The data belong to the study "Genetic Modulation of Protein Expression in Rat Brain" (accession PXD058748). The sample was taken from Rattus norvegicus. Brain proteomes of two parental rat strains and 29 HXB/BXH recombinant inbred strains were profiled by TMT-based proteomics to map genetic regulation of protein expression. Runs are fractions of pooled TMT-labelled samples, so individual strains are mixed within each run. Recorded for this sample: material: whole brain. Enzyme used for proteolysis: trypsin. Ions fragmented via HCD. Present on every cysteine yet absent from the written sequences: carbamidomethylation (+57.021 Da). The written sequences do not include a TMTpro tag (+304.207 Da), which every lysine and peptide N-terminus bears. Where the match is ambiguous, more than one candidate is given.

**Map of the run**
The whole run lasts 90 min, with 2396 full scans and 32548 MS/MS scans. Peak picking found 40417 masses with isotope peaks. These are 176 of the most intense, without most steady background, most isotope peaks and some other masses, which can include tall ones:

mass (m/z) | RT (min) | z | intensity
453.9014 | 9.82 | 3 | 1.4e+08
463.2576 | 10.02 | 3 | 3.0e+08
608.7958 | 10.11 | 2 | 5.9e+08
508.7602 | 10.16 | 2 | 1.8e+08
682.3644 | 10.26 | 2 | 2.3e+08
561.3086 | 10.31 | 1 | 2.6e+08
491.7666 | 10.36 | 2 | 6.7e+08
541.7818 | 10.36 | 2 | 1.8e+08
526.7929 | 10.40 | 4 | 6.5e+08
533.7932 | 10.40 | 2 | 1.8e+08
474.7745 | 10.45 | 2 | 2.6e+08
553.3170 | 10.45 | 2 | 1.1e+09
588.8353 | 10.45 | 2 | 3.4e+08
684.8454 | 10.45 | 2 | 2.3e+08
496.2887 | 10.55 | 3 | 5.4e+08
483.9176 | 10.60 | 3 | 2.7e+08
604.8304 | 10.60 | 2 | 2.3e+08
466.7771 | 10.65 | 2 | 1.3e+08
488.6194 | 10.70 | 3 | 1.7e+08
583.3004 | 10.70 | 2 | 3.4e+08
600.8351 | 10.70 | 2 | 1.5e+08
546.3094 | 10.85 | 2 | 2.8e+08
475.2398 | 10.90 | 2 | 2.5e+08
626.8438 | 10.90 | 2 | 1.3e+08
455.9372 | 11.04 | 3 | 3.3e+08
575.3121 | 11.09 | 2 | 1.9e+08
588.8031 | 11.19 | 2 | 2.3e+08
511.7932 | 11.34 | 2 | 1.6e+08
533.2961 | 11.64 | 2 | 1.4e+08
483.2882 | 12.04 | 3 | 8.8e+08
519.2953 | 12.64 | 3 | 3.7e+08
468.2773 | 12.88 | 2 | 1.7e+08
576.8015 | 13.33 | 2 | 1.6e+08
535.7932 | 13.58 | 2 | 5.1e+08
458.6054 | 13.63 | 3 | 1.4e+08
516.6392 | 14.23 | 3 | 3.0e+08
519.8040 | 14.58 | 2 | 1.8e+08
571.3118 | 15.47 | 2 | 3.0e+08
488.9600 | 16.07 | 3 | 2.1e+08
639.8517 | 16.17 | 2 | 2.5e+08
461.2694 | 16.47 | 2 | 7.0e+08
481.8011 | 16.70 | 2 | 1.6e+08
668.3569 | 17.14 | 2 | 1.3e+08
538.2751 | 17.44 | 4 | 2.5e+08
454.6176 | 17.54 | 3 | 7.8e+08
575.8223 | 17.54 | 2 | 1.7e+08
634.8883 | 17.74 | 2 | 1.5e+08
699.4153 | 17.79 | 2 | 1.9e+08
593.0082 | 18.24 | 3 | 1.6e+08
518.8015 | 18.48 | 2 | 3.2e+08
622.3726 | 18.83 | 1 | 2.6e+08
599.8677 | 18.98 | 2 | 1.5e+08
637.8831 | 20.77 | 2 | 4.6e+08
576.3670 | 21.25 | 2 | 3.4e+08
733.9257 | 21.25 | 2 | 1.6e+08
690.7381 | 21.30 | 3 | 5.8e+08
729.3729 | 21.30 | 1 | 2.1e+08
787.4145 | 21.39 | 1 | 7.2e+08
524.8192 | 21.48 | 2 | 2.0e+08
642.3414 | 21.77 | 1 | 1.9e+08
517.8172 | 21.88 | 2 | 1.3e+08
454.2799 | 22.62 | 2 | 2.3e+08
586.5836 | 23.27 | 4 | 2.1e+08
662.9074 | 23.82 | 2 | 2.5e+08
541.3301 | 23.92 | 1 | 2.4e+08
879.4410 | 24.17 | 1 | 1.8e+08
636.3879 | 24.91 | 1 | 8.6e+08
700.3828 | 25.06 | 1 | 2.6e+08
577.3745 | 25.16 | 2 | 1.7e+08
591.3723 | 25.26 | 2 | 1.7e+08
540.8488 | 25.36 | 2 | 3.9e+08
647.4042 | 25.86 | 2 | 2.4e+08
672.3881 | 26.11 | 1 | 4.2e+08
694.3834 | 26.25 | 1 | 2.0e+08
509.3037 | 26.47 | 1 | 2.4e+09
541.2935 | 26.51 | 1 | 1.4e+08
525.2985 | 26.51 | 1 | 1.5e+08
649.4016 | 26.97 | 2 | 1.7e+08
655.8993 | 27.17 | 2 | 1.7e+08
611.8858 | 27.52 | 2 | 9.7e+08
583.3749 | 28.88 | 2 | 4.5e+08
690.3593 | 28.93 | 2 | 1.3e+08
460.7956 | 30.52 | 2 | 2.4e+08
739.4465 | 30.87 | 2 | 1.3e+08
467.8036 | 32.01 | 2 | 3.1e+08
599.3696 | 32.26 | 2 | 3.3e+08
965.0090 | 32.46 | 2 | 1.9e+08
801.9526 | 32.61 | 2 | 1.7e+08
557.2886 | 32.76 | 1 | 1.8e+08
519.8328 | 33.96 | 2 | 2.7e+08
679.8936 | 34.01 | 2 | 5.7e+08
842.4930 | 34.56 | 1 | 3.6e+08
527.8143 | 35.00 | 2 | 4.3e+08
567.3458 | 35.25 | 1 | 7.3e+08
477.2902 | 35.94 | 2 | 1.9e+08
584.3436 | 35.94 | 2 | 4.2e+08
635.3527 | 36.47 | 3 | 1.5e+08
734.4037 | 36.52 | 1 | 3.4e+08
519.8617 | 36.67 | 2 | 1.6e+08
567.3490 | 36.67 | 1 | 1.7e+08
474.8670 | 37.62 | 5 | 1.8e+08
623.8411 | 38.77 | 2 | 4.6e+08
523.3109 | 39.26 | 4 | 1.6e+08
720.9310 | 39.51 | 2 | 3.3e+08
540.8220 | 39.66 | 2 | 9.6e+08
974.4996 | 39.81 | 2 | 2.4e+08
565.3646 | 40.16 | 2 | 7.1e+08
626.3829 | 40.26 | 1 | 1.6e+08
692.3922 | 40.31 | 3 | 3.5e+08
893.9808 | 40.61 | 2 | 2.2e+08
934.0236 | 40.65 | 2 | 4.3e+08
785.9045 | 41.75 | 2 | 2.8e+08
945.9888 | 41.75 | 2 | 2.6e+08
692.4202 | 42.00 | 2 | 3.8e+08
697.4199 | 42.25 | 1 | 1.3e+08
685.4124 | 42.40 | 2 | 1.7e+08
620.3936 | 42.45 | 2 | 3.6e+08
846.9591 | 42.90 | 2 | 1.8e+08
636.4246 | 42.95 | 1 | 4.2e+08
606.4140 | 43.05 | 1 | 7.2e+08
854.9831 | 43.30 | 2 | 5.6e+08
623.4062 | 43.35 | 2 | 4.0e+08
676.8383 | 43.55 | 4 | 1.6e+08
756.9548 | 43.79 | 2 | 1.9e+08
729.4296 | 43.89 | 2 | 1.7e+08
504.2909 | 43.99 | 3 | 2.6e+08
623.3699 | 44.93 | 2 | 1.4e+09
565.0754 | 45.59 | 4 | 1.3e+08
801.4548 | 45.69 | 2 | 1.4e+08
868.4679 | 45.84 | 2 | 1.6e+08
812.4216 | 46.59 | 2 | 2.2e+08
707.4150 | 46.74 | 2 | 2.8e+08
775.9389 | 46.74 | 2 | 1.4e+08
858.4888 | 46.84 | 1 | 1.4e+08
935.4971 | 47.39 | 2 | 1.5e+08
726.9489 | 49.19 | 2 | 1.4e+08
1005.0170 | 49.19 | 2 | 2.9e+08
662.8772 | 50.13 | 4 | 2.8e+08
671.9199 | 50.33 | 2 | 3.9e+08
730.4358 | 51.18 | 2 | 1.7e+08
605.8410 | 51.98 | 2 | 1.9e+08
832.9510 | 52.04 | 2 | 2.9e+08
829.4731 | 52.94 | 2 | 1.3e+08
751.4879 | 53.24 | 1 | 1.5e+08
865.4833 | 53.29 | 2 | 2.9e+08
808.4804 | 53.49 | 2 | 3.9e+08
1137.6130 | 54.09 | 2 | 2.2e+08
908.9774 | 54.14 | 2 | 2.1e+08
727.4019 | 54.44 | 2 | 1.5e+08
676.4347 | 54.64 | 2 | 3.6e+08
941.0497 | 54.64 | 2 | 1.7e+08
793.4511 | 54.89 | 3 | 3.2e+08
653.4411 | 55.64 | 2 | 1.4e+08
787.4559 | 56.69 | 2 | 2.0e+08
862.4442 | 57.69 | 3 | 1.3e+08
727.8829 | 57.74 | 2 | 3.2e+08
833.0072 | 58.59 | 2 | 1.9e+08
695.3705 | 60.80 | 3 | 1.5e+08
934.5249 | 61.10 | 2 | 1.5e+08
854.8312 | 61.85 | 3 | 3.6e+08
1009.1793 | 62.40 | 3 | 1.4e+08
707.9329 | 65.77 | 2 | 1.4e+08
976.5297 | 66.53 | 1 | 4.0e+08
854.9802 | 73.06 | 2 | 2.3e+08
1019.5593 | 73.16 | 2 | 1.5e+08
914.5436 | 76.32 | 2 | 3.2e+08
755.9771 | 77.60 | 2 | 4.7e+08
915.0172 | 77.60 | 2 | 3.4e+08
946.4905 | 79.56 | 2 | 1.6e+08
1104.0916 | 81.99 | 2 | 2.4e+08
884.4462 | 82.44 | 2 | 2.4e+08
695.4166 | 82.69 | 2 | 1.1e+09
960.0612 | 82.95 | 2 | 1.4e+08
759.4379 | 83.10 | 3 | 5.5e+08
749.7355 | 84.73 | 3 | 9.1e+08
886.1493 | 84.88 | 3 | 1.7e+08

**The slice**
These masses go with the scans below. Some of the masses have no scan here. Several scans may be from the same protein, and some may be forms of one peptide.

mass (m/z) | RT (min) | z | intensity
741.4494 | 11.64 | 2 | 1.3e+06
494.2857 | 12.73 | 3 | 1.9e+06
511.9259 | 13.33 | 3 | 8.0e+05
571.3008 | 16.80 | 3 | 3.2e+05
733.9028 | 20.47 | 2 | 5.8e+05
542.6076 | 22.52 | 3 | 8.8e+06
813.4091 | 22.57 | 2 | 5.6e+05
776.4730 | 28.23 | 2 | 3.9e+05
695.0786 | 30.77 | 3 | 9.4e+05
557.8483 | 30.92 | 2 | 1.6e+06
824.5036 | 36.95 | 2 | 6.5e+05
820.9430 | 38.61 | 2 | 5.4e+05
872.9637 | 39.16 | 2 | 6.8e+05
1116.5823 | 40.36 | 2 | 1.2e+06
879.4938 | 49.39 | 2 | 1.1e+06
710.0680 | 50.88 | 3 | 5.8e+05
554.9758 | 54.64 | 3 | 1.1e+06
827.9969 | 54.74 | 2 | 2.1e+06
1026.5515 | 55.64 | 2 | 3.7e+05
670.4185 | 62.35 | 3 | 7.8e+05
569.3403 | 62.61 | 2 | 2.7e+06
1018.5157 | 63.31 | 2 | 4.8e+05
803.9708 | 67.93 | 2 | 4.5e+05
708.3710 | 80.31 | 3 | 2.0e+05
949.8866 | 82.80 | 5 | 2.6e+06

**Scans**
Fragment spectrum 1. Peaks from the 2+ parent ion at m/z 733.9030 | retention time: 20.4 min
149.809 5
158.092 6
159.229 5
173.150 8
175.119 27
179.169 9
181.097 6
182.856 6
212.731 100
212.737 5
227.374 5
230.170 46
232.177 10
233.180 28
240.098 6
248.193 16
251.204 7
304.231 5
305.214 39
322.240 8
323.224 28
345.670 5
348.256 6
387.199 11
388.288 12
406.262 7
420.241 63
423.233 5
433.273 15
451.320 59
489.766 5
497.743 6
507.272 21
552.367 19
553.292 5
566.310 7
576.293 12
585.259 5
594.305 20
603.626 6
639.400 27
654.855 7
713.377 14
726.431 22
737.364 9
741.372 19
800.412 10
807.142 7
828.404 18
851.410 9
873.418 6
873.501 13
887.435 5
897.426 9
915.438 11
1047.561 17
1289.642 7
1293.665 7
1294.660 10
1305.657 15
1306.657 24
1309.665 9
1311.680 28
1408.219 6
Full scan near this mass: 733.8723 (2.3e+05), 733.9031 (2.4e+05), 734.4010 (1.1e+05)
Putative peptide: DSSFSSTK (confidence 99%)
Peak annotations: 305.214 cleaved tag | 420.241 b1+ | 451.320 y1+ | 507.272 b2+ | 552.367 y2+ | 566.310 a3+ | 576.293 b3-H2O+ | 594.305 b3+ | 639.400 y3+ | 713.377 a4+ | 726.431 y4+ | 741.372 b4+ | 800.412 a5+ | 828.404 b5+ | 873.501 y5+ | 897.426 b6-H2O+ | 915.438 b6+ | 1047.561 y7+

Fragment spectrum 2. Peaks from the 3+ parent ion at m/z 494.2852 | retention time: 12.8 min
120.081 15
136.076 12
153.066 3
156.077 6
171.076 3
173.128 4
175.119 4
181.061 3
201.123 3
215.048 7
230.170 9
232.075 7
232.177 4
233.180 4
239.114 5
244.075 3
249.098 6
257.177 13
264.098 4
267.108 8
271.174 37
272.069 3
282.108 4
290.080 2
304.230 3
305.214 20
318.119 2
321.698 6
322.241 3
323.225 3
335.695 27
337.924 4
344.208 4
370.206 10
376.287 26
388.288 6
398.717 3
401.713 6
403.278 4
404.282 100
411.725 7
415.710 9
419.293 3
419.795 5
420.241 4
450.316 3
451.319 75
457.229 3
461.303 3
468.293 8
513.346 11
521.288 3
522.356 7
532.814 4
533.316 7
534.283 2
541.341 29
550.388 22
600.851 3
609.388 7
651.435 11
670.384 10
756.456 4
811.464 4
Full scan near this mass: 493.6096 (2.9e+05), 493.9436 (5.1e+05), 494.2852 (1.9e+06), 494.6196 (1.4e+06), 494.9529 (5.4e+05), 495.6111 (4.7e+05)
Putative peptide: VHECTVK (confidence 99%)
Peak annotations: 173.128 int(TV-CO) | 201.123 int(TV) | 239.114 int(HE-CO) | 249.098 int(HE-H2O) | 267.108 int(HE) | 271.174 b2++ | 272.069 int(EC-H2O) | 290.080 int(EC) | 305.214 cleaved tag | 335.695 b3++ | 376.287 a1+ | 404.282 b1+ | 415.710 b4++ | 451.319 y1+ | 457.229 b5-H2O++ | 513.346 a2+ | 541.341 b2+ | 550.388 y2+ | 651.435 y3+ | 670.384 b3+ | 811.464 y4+

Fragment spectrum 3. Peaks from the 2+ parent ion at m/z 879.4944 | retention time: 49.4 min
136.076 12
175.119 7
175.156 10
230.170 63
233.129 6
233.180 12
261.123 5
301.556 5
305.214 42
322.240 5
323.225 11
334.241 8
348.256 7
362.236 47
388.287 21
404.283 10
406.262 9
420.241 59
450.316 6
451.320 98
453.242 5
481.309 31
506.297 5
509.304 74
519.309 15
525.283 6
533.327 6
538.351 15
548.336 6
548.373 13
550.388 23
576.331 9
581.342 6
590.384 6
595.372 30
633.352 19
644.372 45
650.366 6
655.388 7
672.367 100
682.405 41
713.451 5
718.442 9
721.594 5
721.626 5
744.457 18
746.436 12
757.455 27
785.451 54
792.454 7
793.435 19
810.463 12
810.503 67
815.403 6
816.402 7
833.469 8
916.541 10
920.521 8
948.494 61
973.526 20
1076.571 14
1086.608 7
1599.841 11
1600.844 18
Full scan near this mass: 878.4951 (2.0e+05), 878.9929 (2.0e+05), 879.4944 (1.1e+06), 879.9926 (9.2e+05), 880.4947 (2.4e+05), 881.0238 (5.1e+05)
Putative peptide: GFYIYQSGSK (confidence 90%)
Peak annotations: 136.076 Y immonium | 305.214 cleaved tag | 334.241 a1+ | 362.236 b1+ | 451.320 y1+ | 481.309 a2+ | 509.304 b2+ | 538.351 y2+ | 595.372 y3+ | 644.372 a3+ | 672.367 b3+ | 682.405 y4+ | 757.455 a4+ | 785.451 b4+ | 792.454 y5-H2O+ | 793.435 y5-NH3+ | 810.463 y5+ | 973.526 y6+ | 1076.571 b6+ | 1086.608 y7+

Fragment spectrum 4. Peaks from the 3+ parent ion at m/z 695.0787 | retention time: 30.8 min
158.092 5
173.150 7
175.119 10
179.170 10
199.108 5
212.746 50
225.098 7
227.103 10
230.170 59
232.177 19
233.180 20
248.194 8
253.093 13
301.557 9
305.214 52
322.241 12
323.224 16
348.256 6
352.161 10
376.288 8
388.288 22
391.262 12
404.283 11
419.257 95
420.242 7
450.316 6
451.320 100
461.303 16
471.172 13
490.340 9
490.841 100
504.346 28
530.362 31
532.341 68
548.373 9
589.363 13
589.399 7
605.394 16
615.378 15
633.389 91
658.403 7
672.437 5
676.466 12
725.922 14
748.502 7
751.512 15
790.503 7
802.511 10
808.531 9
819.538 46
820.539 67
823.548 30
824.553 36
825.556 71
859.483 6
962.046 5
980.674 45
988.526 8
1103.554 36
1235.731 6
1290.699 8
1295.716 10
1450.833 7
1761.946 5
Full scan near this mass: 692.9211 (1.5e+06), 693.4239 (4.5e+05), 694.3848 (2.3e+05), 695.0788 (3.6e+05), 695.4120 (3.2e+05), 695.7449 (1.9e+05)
Putative peptide: NLTPEEDPKK (confidence 99%)
Peak annotations: 199.108 int(TP) | 227.103 int(PE) | 305.214 cleaved tag | 391.262 a1+ | 419.257 b1+ | 451.320 y1+ | 471.172 int(PEED) | 490.841 y3++ | 504.346 a2+ | 530.362 int(PK) | 532.341 b2+ | 605.394 a3+ | 615.378 b3-H2O+ | 633.389 b3+ | 725.922 y7++ | 859.483 b5+ | 980.674 y3+ | 988.526 b6+ | 1103.554 b7+ | 1450.833 y7+

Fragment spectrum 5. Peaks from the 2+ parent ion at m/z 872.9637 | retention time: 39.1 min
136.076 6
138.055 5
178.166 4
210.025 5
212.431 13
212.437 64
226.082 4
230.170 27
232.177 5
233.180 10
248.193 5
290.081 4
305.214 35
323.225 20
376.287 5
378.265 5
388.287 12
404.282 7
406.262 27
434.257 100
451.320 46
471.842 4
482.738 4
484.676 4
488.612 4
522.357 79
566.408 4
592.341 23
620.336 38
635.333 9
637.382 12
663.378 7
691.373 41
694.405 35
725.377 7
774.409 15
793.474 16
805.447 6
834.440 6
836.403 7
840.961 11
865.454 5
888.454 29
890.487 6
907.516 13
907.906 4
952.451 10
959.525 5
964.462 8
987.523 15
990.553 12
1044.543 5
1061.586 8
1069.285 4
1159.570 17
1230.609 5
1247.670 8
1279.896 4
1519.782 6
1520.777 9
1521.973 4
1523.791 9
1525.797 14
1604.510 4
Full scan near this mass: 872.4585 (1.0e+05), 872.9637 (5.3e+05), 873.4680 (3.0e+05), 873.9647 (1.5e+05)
Putative peptide: EWAM[Oxidation]NVGDAK (confidence 99%)
Peak annotations: 305.214 cleaved tag | 406.262 a1+ | 434.257 b1+ | 451.320 y1+ | 522.357 y2+ | 592.341 a2+ | 620.336 b2+ | 637.382 y3+ | 663.378 a3+ | 691.373 b3+ | 694.405 y4+ | 774.409 b4-CH4SO+ | 793.474 y5+ | 840.961 precursor-CH4SO++ | 888.454 b5-CH4SO+ | 890.487 y6-NH3+ | 907.516 y6+ | 952.451 b5+ | 987.523 b6-CH4SO+ | 990.553 y7-CH4SO+ | 1044.543 b7-CH4SO+ | 1061.586 y8-CH4SO+ | 1159.570 b8-CH4SO+ | 1230.609 b9-CH4SO+ | 1247.670 y9-CH4SO+

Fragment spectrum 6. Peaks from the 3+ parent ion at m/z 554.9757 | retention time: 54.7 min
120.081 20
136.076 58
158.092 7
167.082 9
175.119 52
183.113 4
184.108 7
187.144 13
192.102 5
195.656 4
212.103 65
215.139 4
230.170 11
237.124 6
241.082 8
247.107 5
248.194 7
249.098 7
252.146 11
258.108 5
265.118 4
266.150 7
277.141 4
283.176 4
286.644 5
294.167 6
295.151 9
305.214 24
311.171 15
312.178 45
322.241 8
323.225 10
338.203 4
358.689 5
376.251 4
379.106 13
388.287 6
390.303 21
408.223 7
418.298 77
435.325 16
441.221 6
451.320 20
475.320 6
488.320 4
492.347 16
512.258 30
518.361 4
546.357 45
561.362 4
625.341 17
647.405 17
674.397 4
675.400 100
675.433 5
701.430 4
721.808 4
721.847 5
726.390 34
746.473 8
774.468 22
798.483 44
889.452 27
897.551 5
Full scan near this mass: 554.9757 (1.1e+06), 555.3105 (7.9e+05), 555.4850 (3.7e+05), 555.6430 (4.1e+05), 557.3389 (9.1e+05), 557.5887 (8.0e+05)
Putative peptide: LQEVYTLAEHR (confidence 99%)
Peak annotations: 136.076 Y immonium | 158.092 y1-NH3+ | 175.119 y1+ | 187.144 int(TL-CO) | 215.139 int(TL) | 237.124 int(YT-CO) | 247.107 int(YT-H2O) | 258.108 int(QE) | 265.118 int(YT) | 294.167 y2-H2O+ | 295.151 y2-NH3+ | 305.214 cleaved tag | 312.178 y2+ | 390.303 a1+ | 418.298 b1+ | 441.221 y3+ | 512.258 y4+ | 518.361 a2+ | 546.357 b2+ | 625.341 y5+ | 647.405 a3+ | 675.400 b3+ | 726.390 y6+ | 746.473 a4+ | 774.468 b4+ | 889.452 y7+

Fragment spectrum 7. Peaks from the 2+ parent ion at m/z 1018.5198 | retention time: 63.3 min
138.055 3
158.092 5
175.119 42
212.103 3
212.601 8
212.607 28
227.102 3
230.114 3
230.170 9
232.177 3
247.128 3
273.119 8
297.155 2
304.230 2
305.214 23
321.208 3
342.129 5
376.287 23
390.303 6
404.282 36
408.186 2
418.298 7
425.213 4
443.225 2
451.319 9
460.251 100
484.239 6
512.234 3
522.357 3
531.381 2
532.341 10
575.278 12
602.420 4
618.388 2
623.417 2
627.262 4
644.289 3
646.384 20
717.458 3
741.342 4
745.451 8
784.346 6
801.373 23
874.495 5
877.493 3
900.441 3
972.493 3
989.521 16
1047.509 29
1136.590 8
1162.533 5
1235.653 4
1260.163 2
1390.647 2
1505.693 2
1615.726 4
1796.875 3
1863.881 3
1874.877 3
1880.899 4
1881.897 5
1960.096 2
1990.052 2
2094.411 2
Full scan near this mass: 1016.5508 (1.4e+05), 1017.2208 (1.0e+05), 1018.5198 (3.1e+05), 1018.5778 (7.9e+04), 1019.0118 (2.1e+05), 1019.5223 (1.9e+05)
Putative peptide: VQNVEDFVPEDGLDR (confidence 99%)
Peak annotations: 158.092 y1-NH3+ | 175.119 y1+ | 227.102 int(PE) | 273.119 y2-NH3+ | 305.214 cleaved tag | 342.129 int(PED) | 376.287 a1+ | 404.282 b1+ | 443.225 y4-NH3+ | 460.251 y4+ | 512.234 int(PEDGL) | 532.341 b2+ | 575.278 y5+ | 618.388 a3+ | 627.262 int(PEDGLD) | 646.384 b3+ | 717.458 a4+ | 745.451 b4+ | 784.346 y7-NH3+ | 801.373 y7+ | 874.495 b5+ | 900.441 y8+ | 972.493 b6-NH3+ | 989.521 b6+ | 1047.509 y9+ | 1136.590 b7+ | 1162.533 y10+ | 1235.653 b8+ | 1390.647 y12+ | 1615.726 y14-NH3+

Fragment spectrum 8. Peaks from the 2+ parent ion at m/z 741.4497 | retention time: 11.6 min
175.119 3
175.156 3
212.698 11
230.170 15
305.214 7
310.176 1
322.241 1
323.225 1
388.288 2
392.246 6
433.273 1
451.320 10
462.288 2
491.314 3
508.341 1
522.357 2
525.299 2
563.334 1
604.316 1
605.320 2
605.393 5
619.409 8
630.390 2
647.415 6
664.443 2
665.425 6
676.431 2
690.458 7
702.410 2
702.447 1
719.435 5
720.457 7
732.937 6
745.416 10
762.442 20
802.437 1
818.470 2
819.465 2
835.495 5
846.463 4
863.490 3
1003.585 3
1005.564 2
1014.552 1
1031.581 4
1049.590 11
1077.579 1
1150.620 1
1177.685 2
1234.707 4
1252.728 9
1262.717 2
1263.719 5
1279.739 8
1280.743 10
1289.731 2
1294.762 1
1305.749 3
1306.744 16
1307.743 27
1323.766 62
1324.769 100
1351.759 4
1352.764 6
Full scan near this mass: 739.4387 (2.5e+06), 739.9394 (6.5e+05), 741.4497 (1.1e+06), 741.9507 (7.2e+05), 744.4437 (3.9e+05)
Putative peptide: SVRDTPAK (confidence 99%)
Peak annotations: 305.214 cleaved tag | 392.246 b1+ | 451.320 y1+ | 491.314 b2+ | 522.357 y2+ | 619.409 y3+ | 630.390 b3-NH3+ | 647.415 b3+ | 702.447 y4-H2O+ | 720.457 y4+ | 732.937 precursor-NH3++ | 745.416 b4-NH3+ | 762.442 b4+ | 835.495 a5+ | 846.463 b5-NH3+ | 863.490 b5+ | 1003.585 a7+ | 1014.552 b7-NH3+ | 1031.581 b7+

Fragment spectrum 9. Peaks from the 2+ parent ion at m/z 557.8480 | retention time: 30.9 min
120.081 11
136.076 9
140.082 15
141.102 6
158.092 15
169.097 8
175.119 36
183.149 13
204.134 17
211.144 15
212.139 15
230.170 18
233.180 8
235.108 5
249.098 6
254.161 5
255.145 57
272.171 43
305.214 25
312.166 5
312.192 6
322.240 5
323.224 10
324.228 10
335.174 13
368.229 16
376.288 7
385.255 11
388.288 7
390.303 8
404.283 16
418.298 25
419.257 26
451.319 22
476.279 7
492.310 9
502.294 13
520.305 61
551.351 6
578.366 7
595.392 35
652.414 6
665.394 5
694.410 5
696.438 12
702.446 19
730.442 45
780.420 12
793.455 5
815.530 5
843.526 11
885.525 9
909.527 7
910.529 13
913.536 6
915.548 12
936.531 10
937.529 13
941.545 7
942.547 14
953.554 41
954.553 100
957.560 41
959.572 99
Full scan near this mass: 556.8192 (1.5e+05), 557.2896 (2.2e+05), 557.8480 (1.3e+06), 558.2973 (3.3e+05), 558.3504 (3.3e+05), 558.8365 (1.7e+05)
Putative peptide: NTPILPR (confidence 95%)
Peak annotations: 158.092 y1-NH3+ | 175.119 y1+ | 254.161 y2-H2O+ | 255.145 y2-NH3+ | 272.171 y2+ | 305.214 cleaved tag | 312.192 int(TPI) | 324.228 int(PIL) | 368.229 y3-NH3+ | 385.255 y3+ | 419.257 b1+ | 492.310 a2+ | 502.294 b2-H2O+ | 520.305 b2+ | 578.366 y5-NH3+ | 595.392 y5+ | 696.438 y6+ | 702.446 a4+ | 730.442 b4+ | 815.530 a5+ | 843.526 b5+

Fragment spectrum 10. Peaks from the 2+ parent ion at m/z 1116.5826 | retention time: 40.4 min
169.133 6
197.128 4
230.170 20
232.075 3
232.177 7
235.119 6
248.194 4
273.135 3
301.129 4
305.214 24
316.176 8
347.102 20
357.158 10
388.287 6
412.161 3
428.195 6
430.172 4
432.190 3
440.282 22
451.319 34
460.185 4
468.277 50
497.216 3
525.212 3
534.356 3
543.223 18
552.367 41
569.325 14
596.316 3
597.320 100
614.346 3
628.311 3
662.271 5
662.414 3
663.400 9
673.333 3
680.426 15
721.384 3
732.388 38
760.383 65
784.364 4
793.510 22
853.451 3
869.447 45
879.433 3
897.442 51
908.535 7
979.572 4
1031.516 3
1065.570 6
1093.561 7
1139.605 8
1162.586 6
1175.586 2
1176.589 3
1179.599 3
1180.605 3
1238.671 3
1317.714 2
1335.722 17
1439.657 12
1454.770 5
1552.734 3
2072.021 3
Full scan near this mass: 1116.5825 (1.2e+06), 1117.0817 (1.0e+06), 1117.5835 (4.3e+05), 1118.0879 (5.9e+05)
Putative peptide: YEYHPVCADLQTK (confidence 99%)
Peak annotations: 169.133 int(PV-CO) | 197.128 int(PV) | 232.075 int(CA) | 235.119 int(HP) | 273.135 int(YH-CO) | 301.129 int(YH) | 305.214 cleaved tag | 347.102 int(CAD) | 357.158 int(PVC) | 412.161 int(EYH-H2O) | 428.195 int(PVCA) | 430.172 int(EYH) | 440.282 a1+ | 451.319 y1+ | 460.185 int(CADL) | 468.277 b1+ | 534.356 y2-H2O+ | 543.223 int(PVCAD) | 552.367 y2+ | 569.325 a2+ | 597.320 b2+ | 662.414 y3-H2O+ | 663.400 y3-NH3+ | 680.426 y3+ | 732.388 a3+ | 760.383 b3+ | 793.510 y4+ | 869.447 a4+ | 879.433 b4-H2O+ | 897.442 b4+ | 908.535 y5+ | 979.572 y6+ | 1065.570 a6+ | 1093.561 b6+ | 1139.605 y7+ | 1238.671 y8+ | 1317.714 y9-H2O+ | 1335.722 y9+ | 1439.657 b9+ | 1454.770 y10-H2O+ | 1552.734 b10+

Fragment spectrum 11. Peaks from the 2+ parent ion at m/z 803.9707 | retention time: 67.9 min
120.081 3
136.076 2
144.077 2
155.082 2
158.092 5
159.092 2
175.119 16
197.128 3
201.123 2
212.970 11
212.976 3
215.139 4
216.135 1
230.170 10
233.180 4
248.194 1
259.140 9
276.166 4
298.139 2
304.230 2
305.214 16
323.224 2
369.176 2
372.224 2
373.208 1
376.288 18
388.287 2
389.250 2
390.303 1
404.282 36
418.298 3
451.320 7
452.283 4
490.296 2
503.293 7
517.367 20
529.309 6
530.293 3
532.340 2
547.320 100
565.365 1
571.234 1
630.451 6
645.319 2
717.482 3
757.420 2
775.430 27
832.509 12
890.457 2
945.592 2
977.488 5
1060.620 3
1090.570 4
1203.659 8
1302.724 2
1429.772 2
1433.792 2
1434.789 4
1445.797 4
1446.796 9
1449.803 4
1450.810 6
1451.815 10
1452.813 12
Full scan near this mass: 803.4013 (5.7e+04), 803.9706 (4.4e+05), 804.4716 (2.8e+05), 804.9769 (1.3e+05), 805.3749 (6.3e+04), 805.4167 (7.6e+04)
Putative peptide: VIISDIDGTITR (confidence 99%)
Peak annotations: 158.092 y1-NH3+ | 175.119 y1+ | 197.128 int(TI-H2O) | 201.123 int(IS) | 215.139 int(TI) | 259.140 y2-NH3+ | 276.166 y2+ | 305.214 cleaved tag | 372.224 y3-NH3+ | 373.208 int(GTIT) | 376.288 a1+ | 389.250 y3+ | 404.282 b1+ | 490.296 y4+ | 517.367 b2+ | 529.309 y5-H2O+ | 530.293 y5-NH3+ | 547.320 y5+ | 630.451 b3+ | 645.319 y6-NH3+ | 717.482 b4+ | 757.420 y7-H2O+ | 775.430 y7+ | 832.509 b5+ | 890.457 y8+ | 945.592 b6+ | 977.488 y9+ | 1060.620 b7+ | 1090.570 y10+ | 1203.659 y11+

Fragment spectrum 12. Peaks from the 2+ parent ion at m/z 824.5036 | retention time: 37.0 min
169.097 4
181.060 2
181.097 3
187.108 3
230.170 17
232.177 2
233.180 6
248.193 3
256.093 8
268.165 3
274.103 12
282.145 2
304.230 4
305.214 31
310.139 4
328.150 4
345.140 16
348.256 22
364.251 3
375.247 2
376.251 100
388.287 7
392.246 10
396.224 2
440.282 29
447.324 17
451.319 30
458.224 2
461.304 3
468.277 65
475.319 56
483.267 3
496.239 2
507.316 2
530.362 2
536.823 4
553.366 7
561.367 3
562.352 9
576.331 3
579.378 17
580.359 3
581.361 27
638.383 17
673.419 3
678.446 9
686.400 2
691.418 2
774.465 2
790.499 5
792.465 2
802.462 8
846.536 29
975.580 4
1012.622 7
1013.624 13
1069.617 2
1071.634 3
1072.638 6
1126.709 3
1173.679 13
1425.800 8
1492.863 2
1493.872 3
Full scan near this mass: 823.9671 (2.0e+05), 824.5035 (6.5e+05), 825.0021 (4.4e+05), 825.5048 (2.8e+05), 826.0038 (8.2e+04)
Putative peptide: AVPTEPAVQK (confidence 99%)
Peak annotations: 169.097 int(PA) | 268.165 int(PAV) | 305.214 cleaved tag | 310.139 int(PTE-H2O) | 328.150 int(PTE) | 348.256 a1+ | 376.251 b1+ | 396.224 int(PAVQ) | 447.324 a2+ | 451.319 y1+ | 475.319 b2+ | 496.239 int(PTEPA) | 561.367 y2-H2O+ | 562.352 y2-NH3+ | 579.378 y2+ | 673.419 b4+ | 678.446 y3+ | 774.465 a5+ | 802.462 b5+ | 846.536 y5+ | 975.580 y6+ | 1069.617 b8+ | 1173.679 y8+

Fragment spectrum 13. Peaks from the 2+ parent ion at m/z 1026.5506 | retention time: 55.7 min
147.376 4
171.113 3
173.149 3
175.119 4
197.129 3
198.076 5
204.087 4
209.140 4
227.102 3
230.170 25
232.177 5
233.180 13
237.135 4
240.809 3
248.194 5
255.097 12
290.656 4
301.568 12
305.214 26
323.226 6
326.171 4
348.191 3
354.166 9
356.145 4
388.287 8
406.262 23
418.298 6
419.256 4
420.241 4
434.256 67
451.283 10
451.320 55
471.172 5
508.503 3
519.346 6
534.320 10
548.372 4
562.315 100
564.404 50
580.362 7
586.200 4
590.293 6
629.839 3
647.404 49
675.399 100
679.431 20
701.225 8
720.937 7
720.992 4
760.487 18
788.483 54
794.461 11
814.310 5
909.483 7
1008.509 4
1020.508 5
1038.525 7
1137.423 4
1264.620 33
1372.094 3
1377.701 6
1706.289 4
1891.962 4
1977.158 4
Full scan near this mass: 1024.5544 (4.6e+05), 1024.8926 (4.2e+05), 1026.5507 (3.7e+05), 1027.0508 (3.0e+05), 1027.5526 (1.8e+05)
Putative peptide: EQLLPEEDDDLK (confidence 99%)
Peak annotations: 227.102 int(PE) | 305.214 cleaved tag | 356.145 int(PEE) | 406.262 a1+ | 434.256 b1+ | 451.320 y1+ | 471.172 int(PEED) | 534.320 a2+ | 562.315 b2+ | 564.404 y2+ | 586.200 int(PEEDD) | 647.404 a3+ | 675.399 b3+ | 679.431 y3+ | 701.225 int(PEEDDD) | 760.487 a4+ | 788.483 b4+ | 794.461 y4+ | 909.483 y5+ | 1020.508 y6-H2O+ | 1038.525 y6+ | 1264.620 y8+ | 1377.701 y9+

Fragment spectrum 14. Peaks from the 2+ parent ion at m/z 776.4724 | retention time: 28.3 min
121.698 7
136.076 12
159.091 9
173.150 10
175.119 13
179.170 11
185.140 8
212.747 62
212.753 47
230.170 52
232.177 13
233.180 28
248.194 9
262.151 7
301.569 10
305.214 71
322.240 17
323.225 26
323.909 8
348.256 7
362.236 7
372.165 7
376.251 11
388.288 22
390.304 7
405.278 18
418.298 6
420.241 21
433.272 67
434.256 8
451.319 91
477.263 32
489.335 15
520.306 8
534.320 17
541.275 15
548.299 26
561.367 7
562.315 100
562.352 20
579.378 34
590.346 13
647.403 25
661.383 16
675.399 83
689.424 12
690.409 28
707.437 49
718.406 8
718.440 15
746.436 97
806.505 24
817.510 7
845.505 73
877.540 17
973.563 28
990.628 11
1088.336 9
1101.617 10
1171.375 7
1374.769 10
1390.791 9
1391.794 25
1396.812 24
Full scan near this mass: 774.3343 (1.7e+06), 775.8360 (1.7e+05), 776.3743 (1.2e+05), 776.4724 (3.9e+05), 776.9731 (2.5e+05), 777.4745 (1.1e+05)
Putative peptide: QELAVQQK (confidence 99%)
Peak annotations: 305.214 cleaved tag | 405.278 a1+ | 433.272 b1+ | 451.319 y1+ | 534.320 a2+ | 561.367 y2-H2O+ | 562.315 b2+ | 562.352 y2-NH3+ | 579.378 y2+ | 647.403 a3+ | 675.399 b3+ | 689.424 y3-H2O+ | 690.409 y3-NH3+ | 707.437 y3+ | 718.440 a4+ | 746.436 b4+ | 806.505 y4+ | 817.510 a5+ | 845.505 b5+ | 877.540 y5+ | 973.563 b6+ | 990.628 y6+ | 1101.617 b7+

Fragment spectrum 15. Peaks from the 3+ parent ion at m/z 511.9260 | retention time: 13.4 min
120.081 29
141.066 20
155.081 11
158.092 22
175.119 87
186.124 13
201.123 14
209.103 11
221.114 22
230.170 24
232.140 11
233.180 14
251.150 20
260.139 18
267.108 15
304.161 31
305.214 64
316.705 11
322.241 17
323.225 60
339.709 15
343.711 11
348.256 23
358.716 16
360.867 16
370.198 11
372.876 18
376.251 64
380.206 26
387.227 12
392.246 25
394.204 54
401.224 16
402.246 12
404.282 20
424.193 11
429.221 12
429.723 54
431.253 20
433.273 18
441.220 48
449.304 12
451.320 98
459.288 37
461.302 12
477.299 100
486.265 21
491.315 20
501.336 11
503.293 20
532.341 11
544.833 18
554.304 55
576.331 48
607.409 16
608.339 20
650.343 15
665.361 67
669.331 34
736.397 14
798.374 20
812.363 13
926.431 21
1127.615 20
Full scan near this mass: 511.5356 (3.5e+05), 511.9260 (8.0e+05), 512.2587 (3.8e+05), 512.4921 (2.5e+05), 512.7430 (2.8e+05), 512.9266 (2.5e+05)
Putative peptide: ATMGAEDIHER (confidence 99%)
Peak annotations: 158.092 y1-NH3+ | 175.119 y1+ | 221.114 y3++ | 251.150 int(IH) | 267.108 int(HE) | 304.161 y2+ | 305.214 cleaved tag | 348.256 a1+ | 376.251 b1+ | 424.193 y3-NH3+ | 441.220 y3+ | 449.304 a2+ | 459.288 b2-H2O+ | 477.299 b2+ | 554.304 y4+ | 608.339 b3+ | 665.361 b4+ | 669.331 y5+ | 736.397 b5+ | 798.374 y6+ | 926.431 y8+

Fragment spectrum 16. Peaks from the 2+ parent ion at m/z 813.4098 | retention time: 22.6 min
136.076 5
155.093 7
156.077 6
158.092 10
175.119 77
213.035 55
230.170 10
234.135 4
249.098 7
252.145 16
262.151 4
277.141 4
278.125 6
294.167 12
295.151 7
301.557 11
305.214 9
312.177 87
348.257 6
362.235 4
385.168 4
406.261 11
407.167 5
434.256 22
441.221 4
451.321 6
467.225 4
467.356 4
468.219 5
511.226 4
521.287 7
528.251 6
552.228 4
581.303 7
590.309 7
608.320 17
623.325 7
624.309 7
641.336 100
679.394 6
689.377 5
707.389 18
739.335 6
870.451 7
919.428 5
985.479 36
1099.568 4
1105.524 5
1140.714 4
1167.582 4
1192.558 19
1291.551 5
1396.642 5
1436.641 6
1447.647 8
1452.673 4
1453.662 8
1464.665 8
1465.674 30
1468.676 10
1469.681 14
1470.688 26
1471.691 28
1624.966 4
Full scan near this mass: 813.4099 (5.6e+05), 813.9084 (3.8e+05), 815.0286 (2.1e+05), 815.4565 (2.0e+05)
Putative peptide: ESSVYDISEHR (confidence 99%)
Peak annotations: 136.076 Y immonium | 158.092 y1-NH3+ | 175.119 y1+ | 294.167 y2-H2O+ | 295.151 y2-NH3+ | 305.214 cleaved tag | 312.177 y2+ | 406.261 a1+ | 434.256 b1+ | 441.221 y3+ | 467.225 int(ISEH) | 511.226 y4-NH3+ | 521.287 b2+ | 528.251 y4+ | 590.309 b3-H2O+ | 608.320 b3+ | 623.325 y5-H2O+ | 624.309 y5-NH3+ | 641.336 y5+ | 679.394 a4+ | 689.377 b4-H2O+ | 707.389 b4+ | 739.335 y6-NH3+ | 870.451 b5+ | 919.428 y7+ | 985.479 b6+ | 1105.524 y9+ | 1167.582 b8-H2O+ | 1192.558 y10+

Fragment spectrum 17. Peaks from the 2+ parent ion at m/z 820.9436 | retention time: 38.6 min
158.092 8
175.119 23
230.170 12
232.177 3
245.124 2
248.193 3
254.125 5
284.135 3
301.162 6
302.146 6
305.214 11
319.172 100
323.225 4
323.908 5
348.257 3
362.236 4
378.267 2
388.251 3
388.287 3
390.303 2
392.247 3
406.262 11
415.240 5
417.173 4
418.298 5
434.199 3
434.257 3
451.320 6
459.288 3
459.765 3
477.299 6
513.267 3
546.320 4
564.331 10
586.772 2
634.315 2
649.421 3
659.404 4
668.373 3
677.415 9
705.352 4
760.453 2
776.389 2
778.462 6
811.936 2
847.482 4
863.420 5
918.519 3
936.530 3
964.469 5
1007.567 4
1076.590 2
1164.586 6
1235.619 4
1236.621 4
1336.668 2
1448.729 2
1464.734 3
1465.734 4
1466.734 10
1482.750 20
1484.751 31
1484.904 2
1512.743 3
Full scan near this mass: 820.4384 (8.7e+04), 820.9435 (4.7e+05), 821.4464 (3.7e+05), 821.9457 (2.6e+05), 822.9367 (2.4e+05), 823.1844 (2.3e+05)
Putative peptide: TASLTSAASIDGSR (confidence 99%)
Peak annotations: 158.092 y1-NH3+ | 175.119 y1+ | 245.124 y2-NH3+ | 301.162 y3-H2O+ | 302.146 y3-NH3+ | 305.214 cleaved tag | 319.172 y3+ | 378.267 a1+ | 406.262 b1+ | 417.173 y4-NH3+ | 434.199 y4+ | 459.288 b2-H2O+ | 477.299 b2+ | 546.320 b3-H2O+ | 564.331 b3+ | 634.315 y6+ | 649.421 a4+ | 659.404 b4-H2O+ | 677.415 b4+ | 705.352 y7+ | 760.453 b5-H2O+ | 776.389 y8+ | 778.462 b5+ | 811.936 precursor-H2O++ | 847.482 b6-H2O+ | 863.420 y9+ | 918.519 b7-H2O+ | 936.530 b7+ | 964.469 y10+ | 1007.567 b8+ | 1076.590 b9-H2O+ | 1164.586 y12+ | 1235.619 y13+ | 1236.621 y13+ isotope

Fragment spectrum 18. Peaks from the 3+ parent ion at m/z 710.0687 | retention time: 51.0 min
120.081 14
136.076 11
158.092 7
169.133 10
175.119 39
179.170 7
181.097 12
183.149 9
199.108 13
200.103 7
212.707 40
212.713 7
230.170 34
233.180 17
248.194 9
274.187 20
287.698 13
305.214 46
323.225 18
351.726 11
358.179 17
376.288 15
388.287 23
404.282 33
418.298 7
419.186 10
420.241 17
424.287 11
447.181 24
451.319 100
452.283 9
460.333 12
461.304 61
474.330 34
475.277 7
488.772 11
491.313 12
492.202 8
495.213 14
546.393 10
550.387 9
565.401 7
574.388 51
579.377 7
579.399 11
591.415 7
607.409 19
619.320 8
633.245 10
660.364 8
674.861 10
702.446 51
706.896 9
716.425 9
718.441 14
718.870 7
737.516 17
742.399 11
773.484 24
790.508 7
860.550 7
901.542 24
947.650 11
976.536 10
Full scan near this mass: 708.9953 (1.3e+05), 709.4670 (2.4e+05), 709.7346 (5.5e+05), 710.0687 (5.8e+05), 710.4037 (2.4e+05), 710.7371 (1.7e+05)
Putative peptide: DRGLTEFPSELQK (confidence 70%); alternatively VGLAQIAAMEISRGNHR via the M+1 peak (confidence 5%)
Peak annotations (best match): 120.081 F immonium | 305.214 cleaved tag | 420.241 b1+ | 451.319 y1+ | 488.772 b6++ | 579.377 y2+ | 718.870 b10++ | 976.536 b6+

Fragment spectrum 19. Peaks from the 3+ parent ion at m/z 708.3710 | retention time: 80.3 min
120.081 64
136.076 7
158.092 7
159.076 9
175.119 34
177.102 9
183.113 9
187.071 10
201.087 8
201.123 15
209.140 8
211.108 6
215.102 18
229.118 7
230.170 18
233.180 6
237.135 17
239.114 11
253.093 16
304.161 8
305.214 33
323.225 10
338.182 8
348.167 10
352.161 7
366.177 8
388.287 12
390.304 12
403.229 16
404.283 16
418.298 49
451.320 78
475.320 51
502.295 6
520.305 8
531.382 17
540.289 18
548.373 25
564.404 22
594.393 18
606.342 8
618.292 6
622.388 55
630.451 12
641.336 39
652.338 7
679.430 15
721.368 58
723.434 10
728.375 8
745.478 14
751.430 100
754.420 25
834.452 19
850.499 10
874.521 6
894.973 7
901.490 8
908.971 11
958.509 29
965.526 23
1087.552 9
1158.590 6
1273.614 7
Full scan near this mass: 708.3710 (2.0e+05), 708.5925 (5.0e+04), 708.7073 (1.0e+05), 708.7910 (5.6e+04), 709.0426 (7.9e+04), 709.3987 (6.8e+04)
Putative peptide: LGFEVDAEGFITHVER (confidence 99%)
Peak annotations: 120.081 F immonium | 158.092 y1-NH3+ | 159.076 int(DA-CO) | 175.119 y1+ | 187.071 int(DA) | 201.087 int(AE) | 201.123 int(EV-CO) | 209.140 int(HV-CO) | 211.108 int(EV-H2O) | 215.102 int(VD) | 229.118 int(EV) | 237.135 int(HV) | 239.114 int(TH) | 304.161 y2+ | 305.214 cleaved tag | 338.182 int(THV) | 348.167 int(HVE-H2O) | 366.177 int(HVE) | 390.304 a1+ | 403.229 y3+ | 418.298 b1+ | 475.320 b2+ | 540.289 y4+ | 594.393 a3+ | 622.388 b3+ | 641.336 y5+ | 723.434 a4+ | 751.430 b4+ | 754.420 y6+ | 850.499 b5+ | 901.490 y7+ | 958.509 y8+ | 965.526 b6+ | 1087.552 y9+ | 1158.590 y10+ | 1273.614 y11+

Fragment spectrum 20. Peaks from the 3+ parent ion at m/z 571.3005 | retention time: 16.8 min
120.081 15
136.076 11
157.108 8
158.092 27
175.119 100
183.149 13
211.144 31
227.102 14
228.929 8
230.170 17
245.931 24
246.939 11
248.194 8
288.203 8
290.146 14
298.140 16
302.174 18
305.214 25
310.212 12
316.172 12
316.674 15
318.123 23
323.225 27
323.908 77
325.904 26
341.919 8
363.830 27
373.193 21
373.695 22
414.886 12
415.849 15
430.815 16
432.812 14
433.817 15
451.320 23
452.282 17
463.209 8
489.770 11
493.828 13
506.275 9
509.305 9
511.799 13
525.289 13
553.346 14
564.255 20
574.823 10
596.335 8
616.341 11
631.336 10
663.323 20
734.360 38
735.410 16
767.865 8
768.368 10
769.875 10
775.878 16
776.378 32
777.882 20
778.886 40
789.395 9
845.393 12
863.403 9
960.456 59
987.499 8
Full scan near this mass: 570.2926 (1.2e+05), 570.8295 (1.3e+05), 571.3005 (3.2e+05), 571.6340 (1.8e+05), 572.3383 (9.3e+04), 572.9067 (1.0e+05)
Putative peptide: FGSRPEAVTQCR (confidence 99%)
Peak annotations: 120.081 F immonium | 157.108 y1-H2O+ | 158.092 y1-NH3+ | 175.119 y1+ | 298.140 int(PEA) | 305.214 cleaved tag | 318.123 y2-NH3+ | 452.282 b1+ | 463.209 y3+ | 489.770 b6++ | 509.305 b2+ | 525.289 b7++ | 564.255 y4+ | 574.823 b8++ | 596.335 b3+ | 616.341 b9-H2O++ | 663.323 y5+ | 734.360 y6+ | 735.410 b4-NH3+ | 845.393 y7-H2O+ | 863.403 y7+ | 960.456 y8+

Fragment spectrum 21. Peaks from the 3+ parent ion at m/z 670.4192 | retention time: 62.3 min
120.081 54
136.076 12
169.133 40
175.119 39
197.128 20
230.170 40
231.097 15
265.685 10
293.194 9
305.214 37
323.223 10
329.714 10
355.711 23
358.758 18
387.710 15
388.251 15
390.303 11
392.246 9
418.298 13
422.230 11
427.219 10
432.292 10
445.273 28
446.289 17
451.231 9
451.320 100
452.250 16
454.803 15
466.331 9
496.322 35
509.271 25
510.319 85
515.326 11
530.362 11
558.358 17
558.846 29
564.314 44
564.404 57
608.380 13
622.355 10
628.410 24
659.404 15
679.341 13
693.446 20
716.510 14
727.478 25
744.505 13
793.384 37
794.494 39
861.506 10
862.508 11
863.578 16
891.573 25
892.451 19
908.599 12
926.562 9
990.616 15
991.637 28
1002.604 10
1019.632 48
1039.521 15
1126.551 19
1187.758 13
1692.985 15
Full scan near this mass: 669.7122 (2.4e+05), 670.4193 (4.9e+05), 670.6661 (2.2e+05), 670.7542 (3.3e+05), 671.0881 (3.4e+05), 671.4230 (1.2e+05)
Putative peptide: RALVFQPVTELK (confidence 99%)
Peak annotations: 120.081 F immonium | 169.133 int(PV-CO) | 197.128 int(PV) | 231.097 int(TE) | 305.214 cleaved tag | 323.223 b3++ | 427.219 int(PVTE) | 446.289 b5++ | 451.320 y1+ | 510.319 b6++ | 515.326 b2-NH3+ | 558.846 b7++ | 564.404 y2+ | 608.380 b8++ | 628.410 b3-NH3+ | 693.446 y3+ | 716.510 a4+ | 727.478 b4-NH3+ | 744.505 b4+ | 794.494 y4+ | 863.578 a5+ | 891.573 b5+ | 990.616 y6+ | 991.637 a6+ | 1002.604 b6-NH3+ | 1019.632 b6+

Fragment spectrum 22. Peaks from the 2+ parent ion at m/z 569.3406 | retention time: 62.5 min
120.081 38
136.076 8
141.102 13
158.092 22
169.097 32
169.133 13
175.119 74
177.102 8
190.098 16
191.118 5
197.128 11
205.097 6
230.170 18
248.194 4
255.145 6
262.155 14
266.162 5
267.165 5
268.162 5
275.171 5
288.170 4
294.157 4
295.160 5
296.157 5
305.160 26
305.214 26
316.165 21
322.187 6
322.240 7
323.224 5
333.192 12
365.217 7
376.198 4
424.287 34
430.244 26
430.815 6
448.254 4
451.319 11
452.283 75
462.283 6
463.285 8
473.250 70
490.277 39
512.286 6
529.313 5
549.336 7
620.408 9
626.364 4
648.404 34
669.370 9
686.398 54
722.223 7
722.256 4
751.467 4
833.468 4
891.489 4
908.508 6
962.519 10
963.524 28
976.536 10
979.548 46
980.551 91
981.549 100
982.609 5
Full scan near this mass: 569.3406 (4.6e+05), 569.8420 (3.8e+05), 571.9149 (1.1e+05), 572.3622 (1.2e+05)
Putative peptide: FPVPAFR (confidence 90%)
Peak annotations: 120.081 F immonium | 141.102 int(PA-CO) | 158.092 y1-NH3+ | 169.097 int(PA) | 169.133 int(PV-CO) | 175.119 y1+ | 197.128 int(PV) | 305.160 y2-NH3+ | 305.214 cleaved tag | 316.165 int(PAF) | 322.187 y2+ | 365.217 int(PVPA) | 376.198 y3-NH3+ | 424.287 a1+ | 452.283 b1+ | 473.250 y4-NH3+ | 490.277 y4+ | 512.286 int(PVPAF) | 549.336 b2+ | 620.408 a3+ | 648.404 b3+ | 669.370 y6-NH3+ | 686.398 y6+

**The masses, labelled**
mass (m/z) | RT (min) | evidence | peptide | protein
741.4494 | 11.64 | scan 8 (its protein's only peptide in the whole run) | SVRDTPAK | Npm1 (rests on one peptide)
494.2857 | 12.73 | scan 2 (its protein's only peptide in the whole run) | VHECTVK | Magi1 (rests on one peptide)
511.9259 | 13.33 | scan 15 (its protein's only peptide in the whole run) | ATMGAEDIHER | Slco2b1 (rests on one peptide)
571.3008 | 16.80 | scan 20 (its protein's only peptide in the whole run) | FGSRPEAVTQCR | Lima1 (rests on one peptide)
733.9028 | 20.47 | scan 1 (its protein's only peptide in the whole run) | DSSFSSTK | Akap6 (rests on one peptide)
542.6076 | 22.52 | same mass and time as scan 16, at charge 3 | ESSVYDISEHR | Grin2b
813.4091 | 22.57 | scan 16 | ESSVYDISEHR | Grin2b
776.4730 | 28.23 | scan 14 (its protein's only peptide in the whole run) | QELAVQQK | Nde1 (rests on one peptide)
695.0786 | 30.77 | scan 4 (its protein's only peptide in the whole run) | NLTPEEDPKK | Phactr4 (rests on one peptide)
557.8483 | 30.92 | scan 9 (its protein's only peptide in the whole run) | NTPILPR | Nceh1 (rests on one peptide)
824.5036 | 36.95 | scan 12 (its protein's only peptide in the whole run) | AVPTEPAVQK | Slc35b2 (rests on one peptide)
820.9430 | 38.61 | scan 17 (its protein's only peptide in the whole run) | TASLTSAASIDGSR | Ndrg2 (rests on one peptide)
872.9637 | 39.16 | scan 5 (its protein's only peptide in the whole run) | EWAM[Oxidation]NVGDAK | Comt (rests on one peptide)
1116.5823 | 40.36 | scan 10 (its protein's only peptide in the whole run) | YEYHPVCADLQTK | Chchd3 (rests on one peptide)
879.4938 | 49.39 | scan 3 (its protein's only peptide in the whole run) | GFYIYQSGSK | Hadha (rests on one peptide)
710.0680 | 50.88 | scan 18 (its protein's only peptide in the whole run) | DRGLTEFPSELQK (uncertain) | Lrrc57, if the peptide is right (rests on one peptide)
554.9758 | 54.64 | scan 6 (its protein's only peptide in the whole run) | LQEVYTLAEHR | Ipo8 (rests on one peptide)
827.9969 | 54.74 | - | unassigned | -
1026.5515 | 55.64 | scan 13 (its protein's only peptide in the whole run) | EQLLPEEDDDLK | Lrch2 (rests on one peptide)
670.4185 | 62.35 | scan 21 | RALVFQPVTELK | Pfkm
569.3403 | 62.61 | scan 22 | FPVPAFR | Rabl6
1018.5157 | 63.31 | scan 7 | VQNVEDFVPEDGLDR | Rabl6
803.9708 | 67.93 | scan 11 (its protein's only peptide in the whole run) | VIISDIDGTITR | Lpin1 (rests on one peptide)
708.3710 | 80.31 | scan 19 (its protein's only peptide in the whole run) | LGFEVDAEGFITHVER | Sipa1 (rests on one peptide)
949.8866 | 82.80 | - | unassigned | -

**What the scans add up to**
- Scans 7 and 22: 2 peptides of Rab-like protein 6 (Rabl6, A6JT87). These scans cover residues 391-405 and 617-623 of its 731 residues.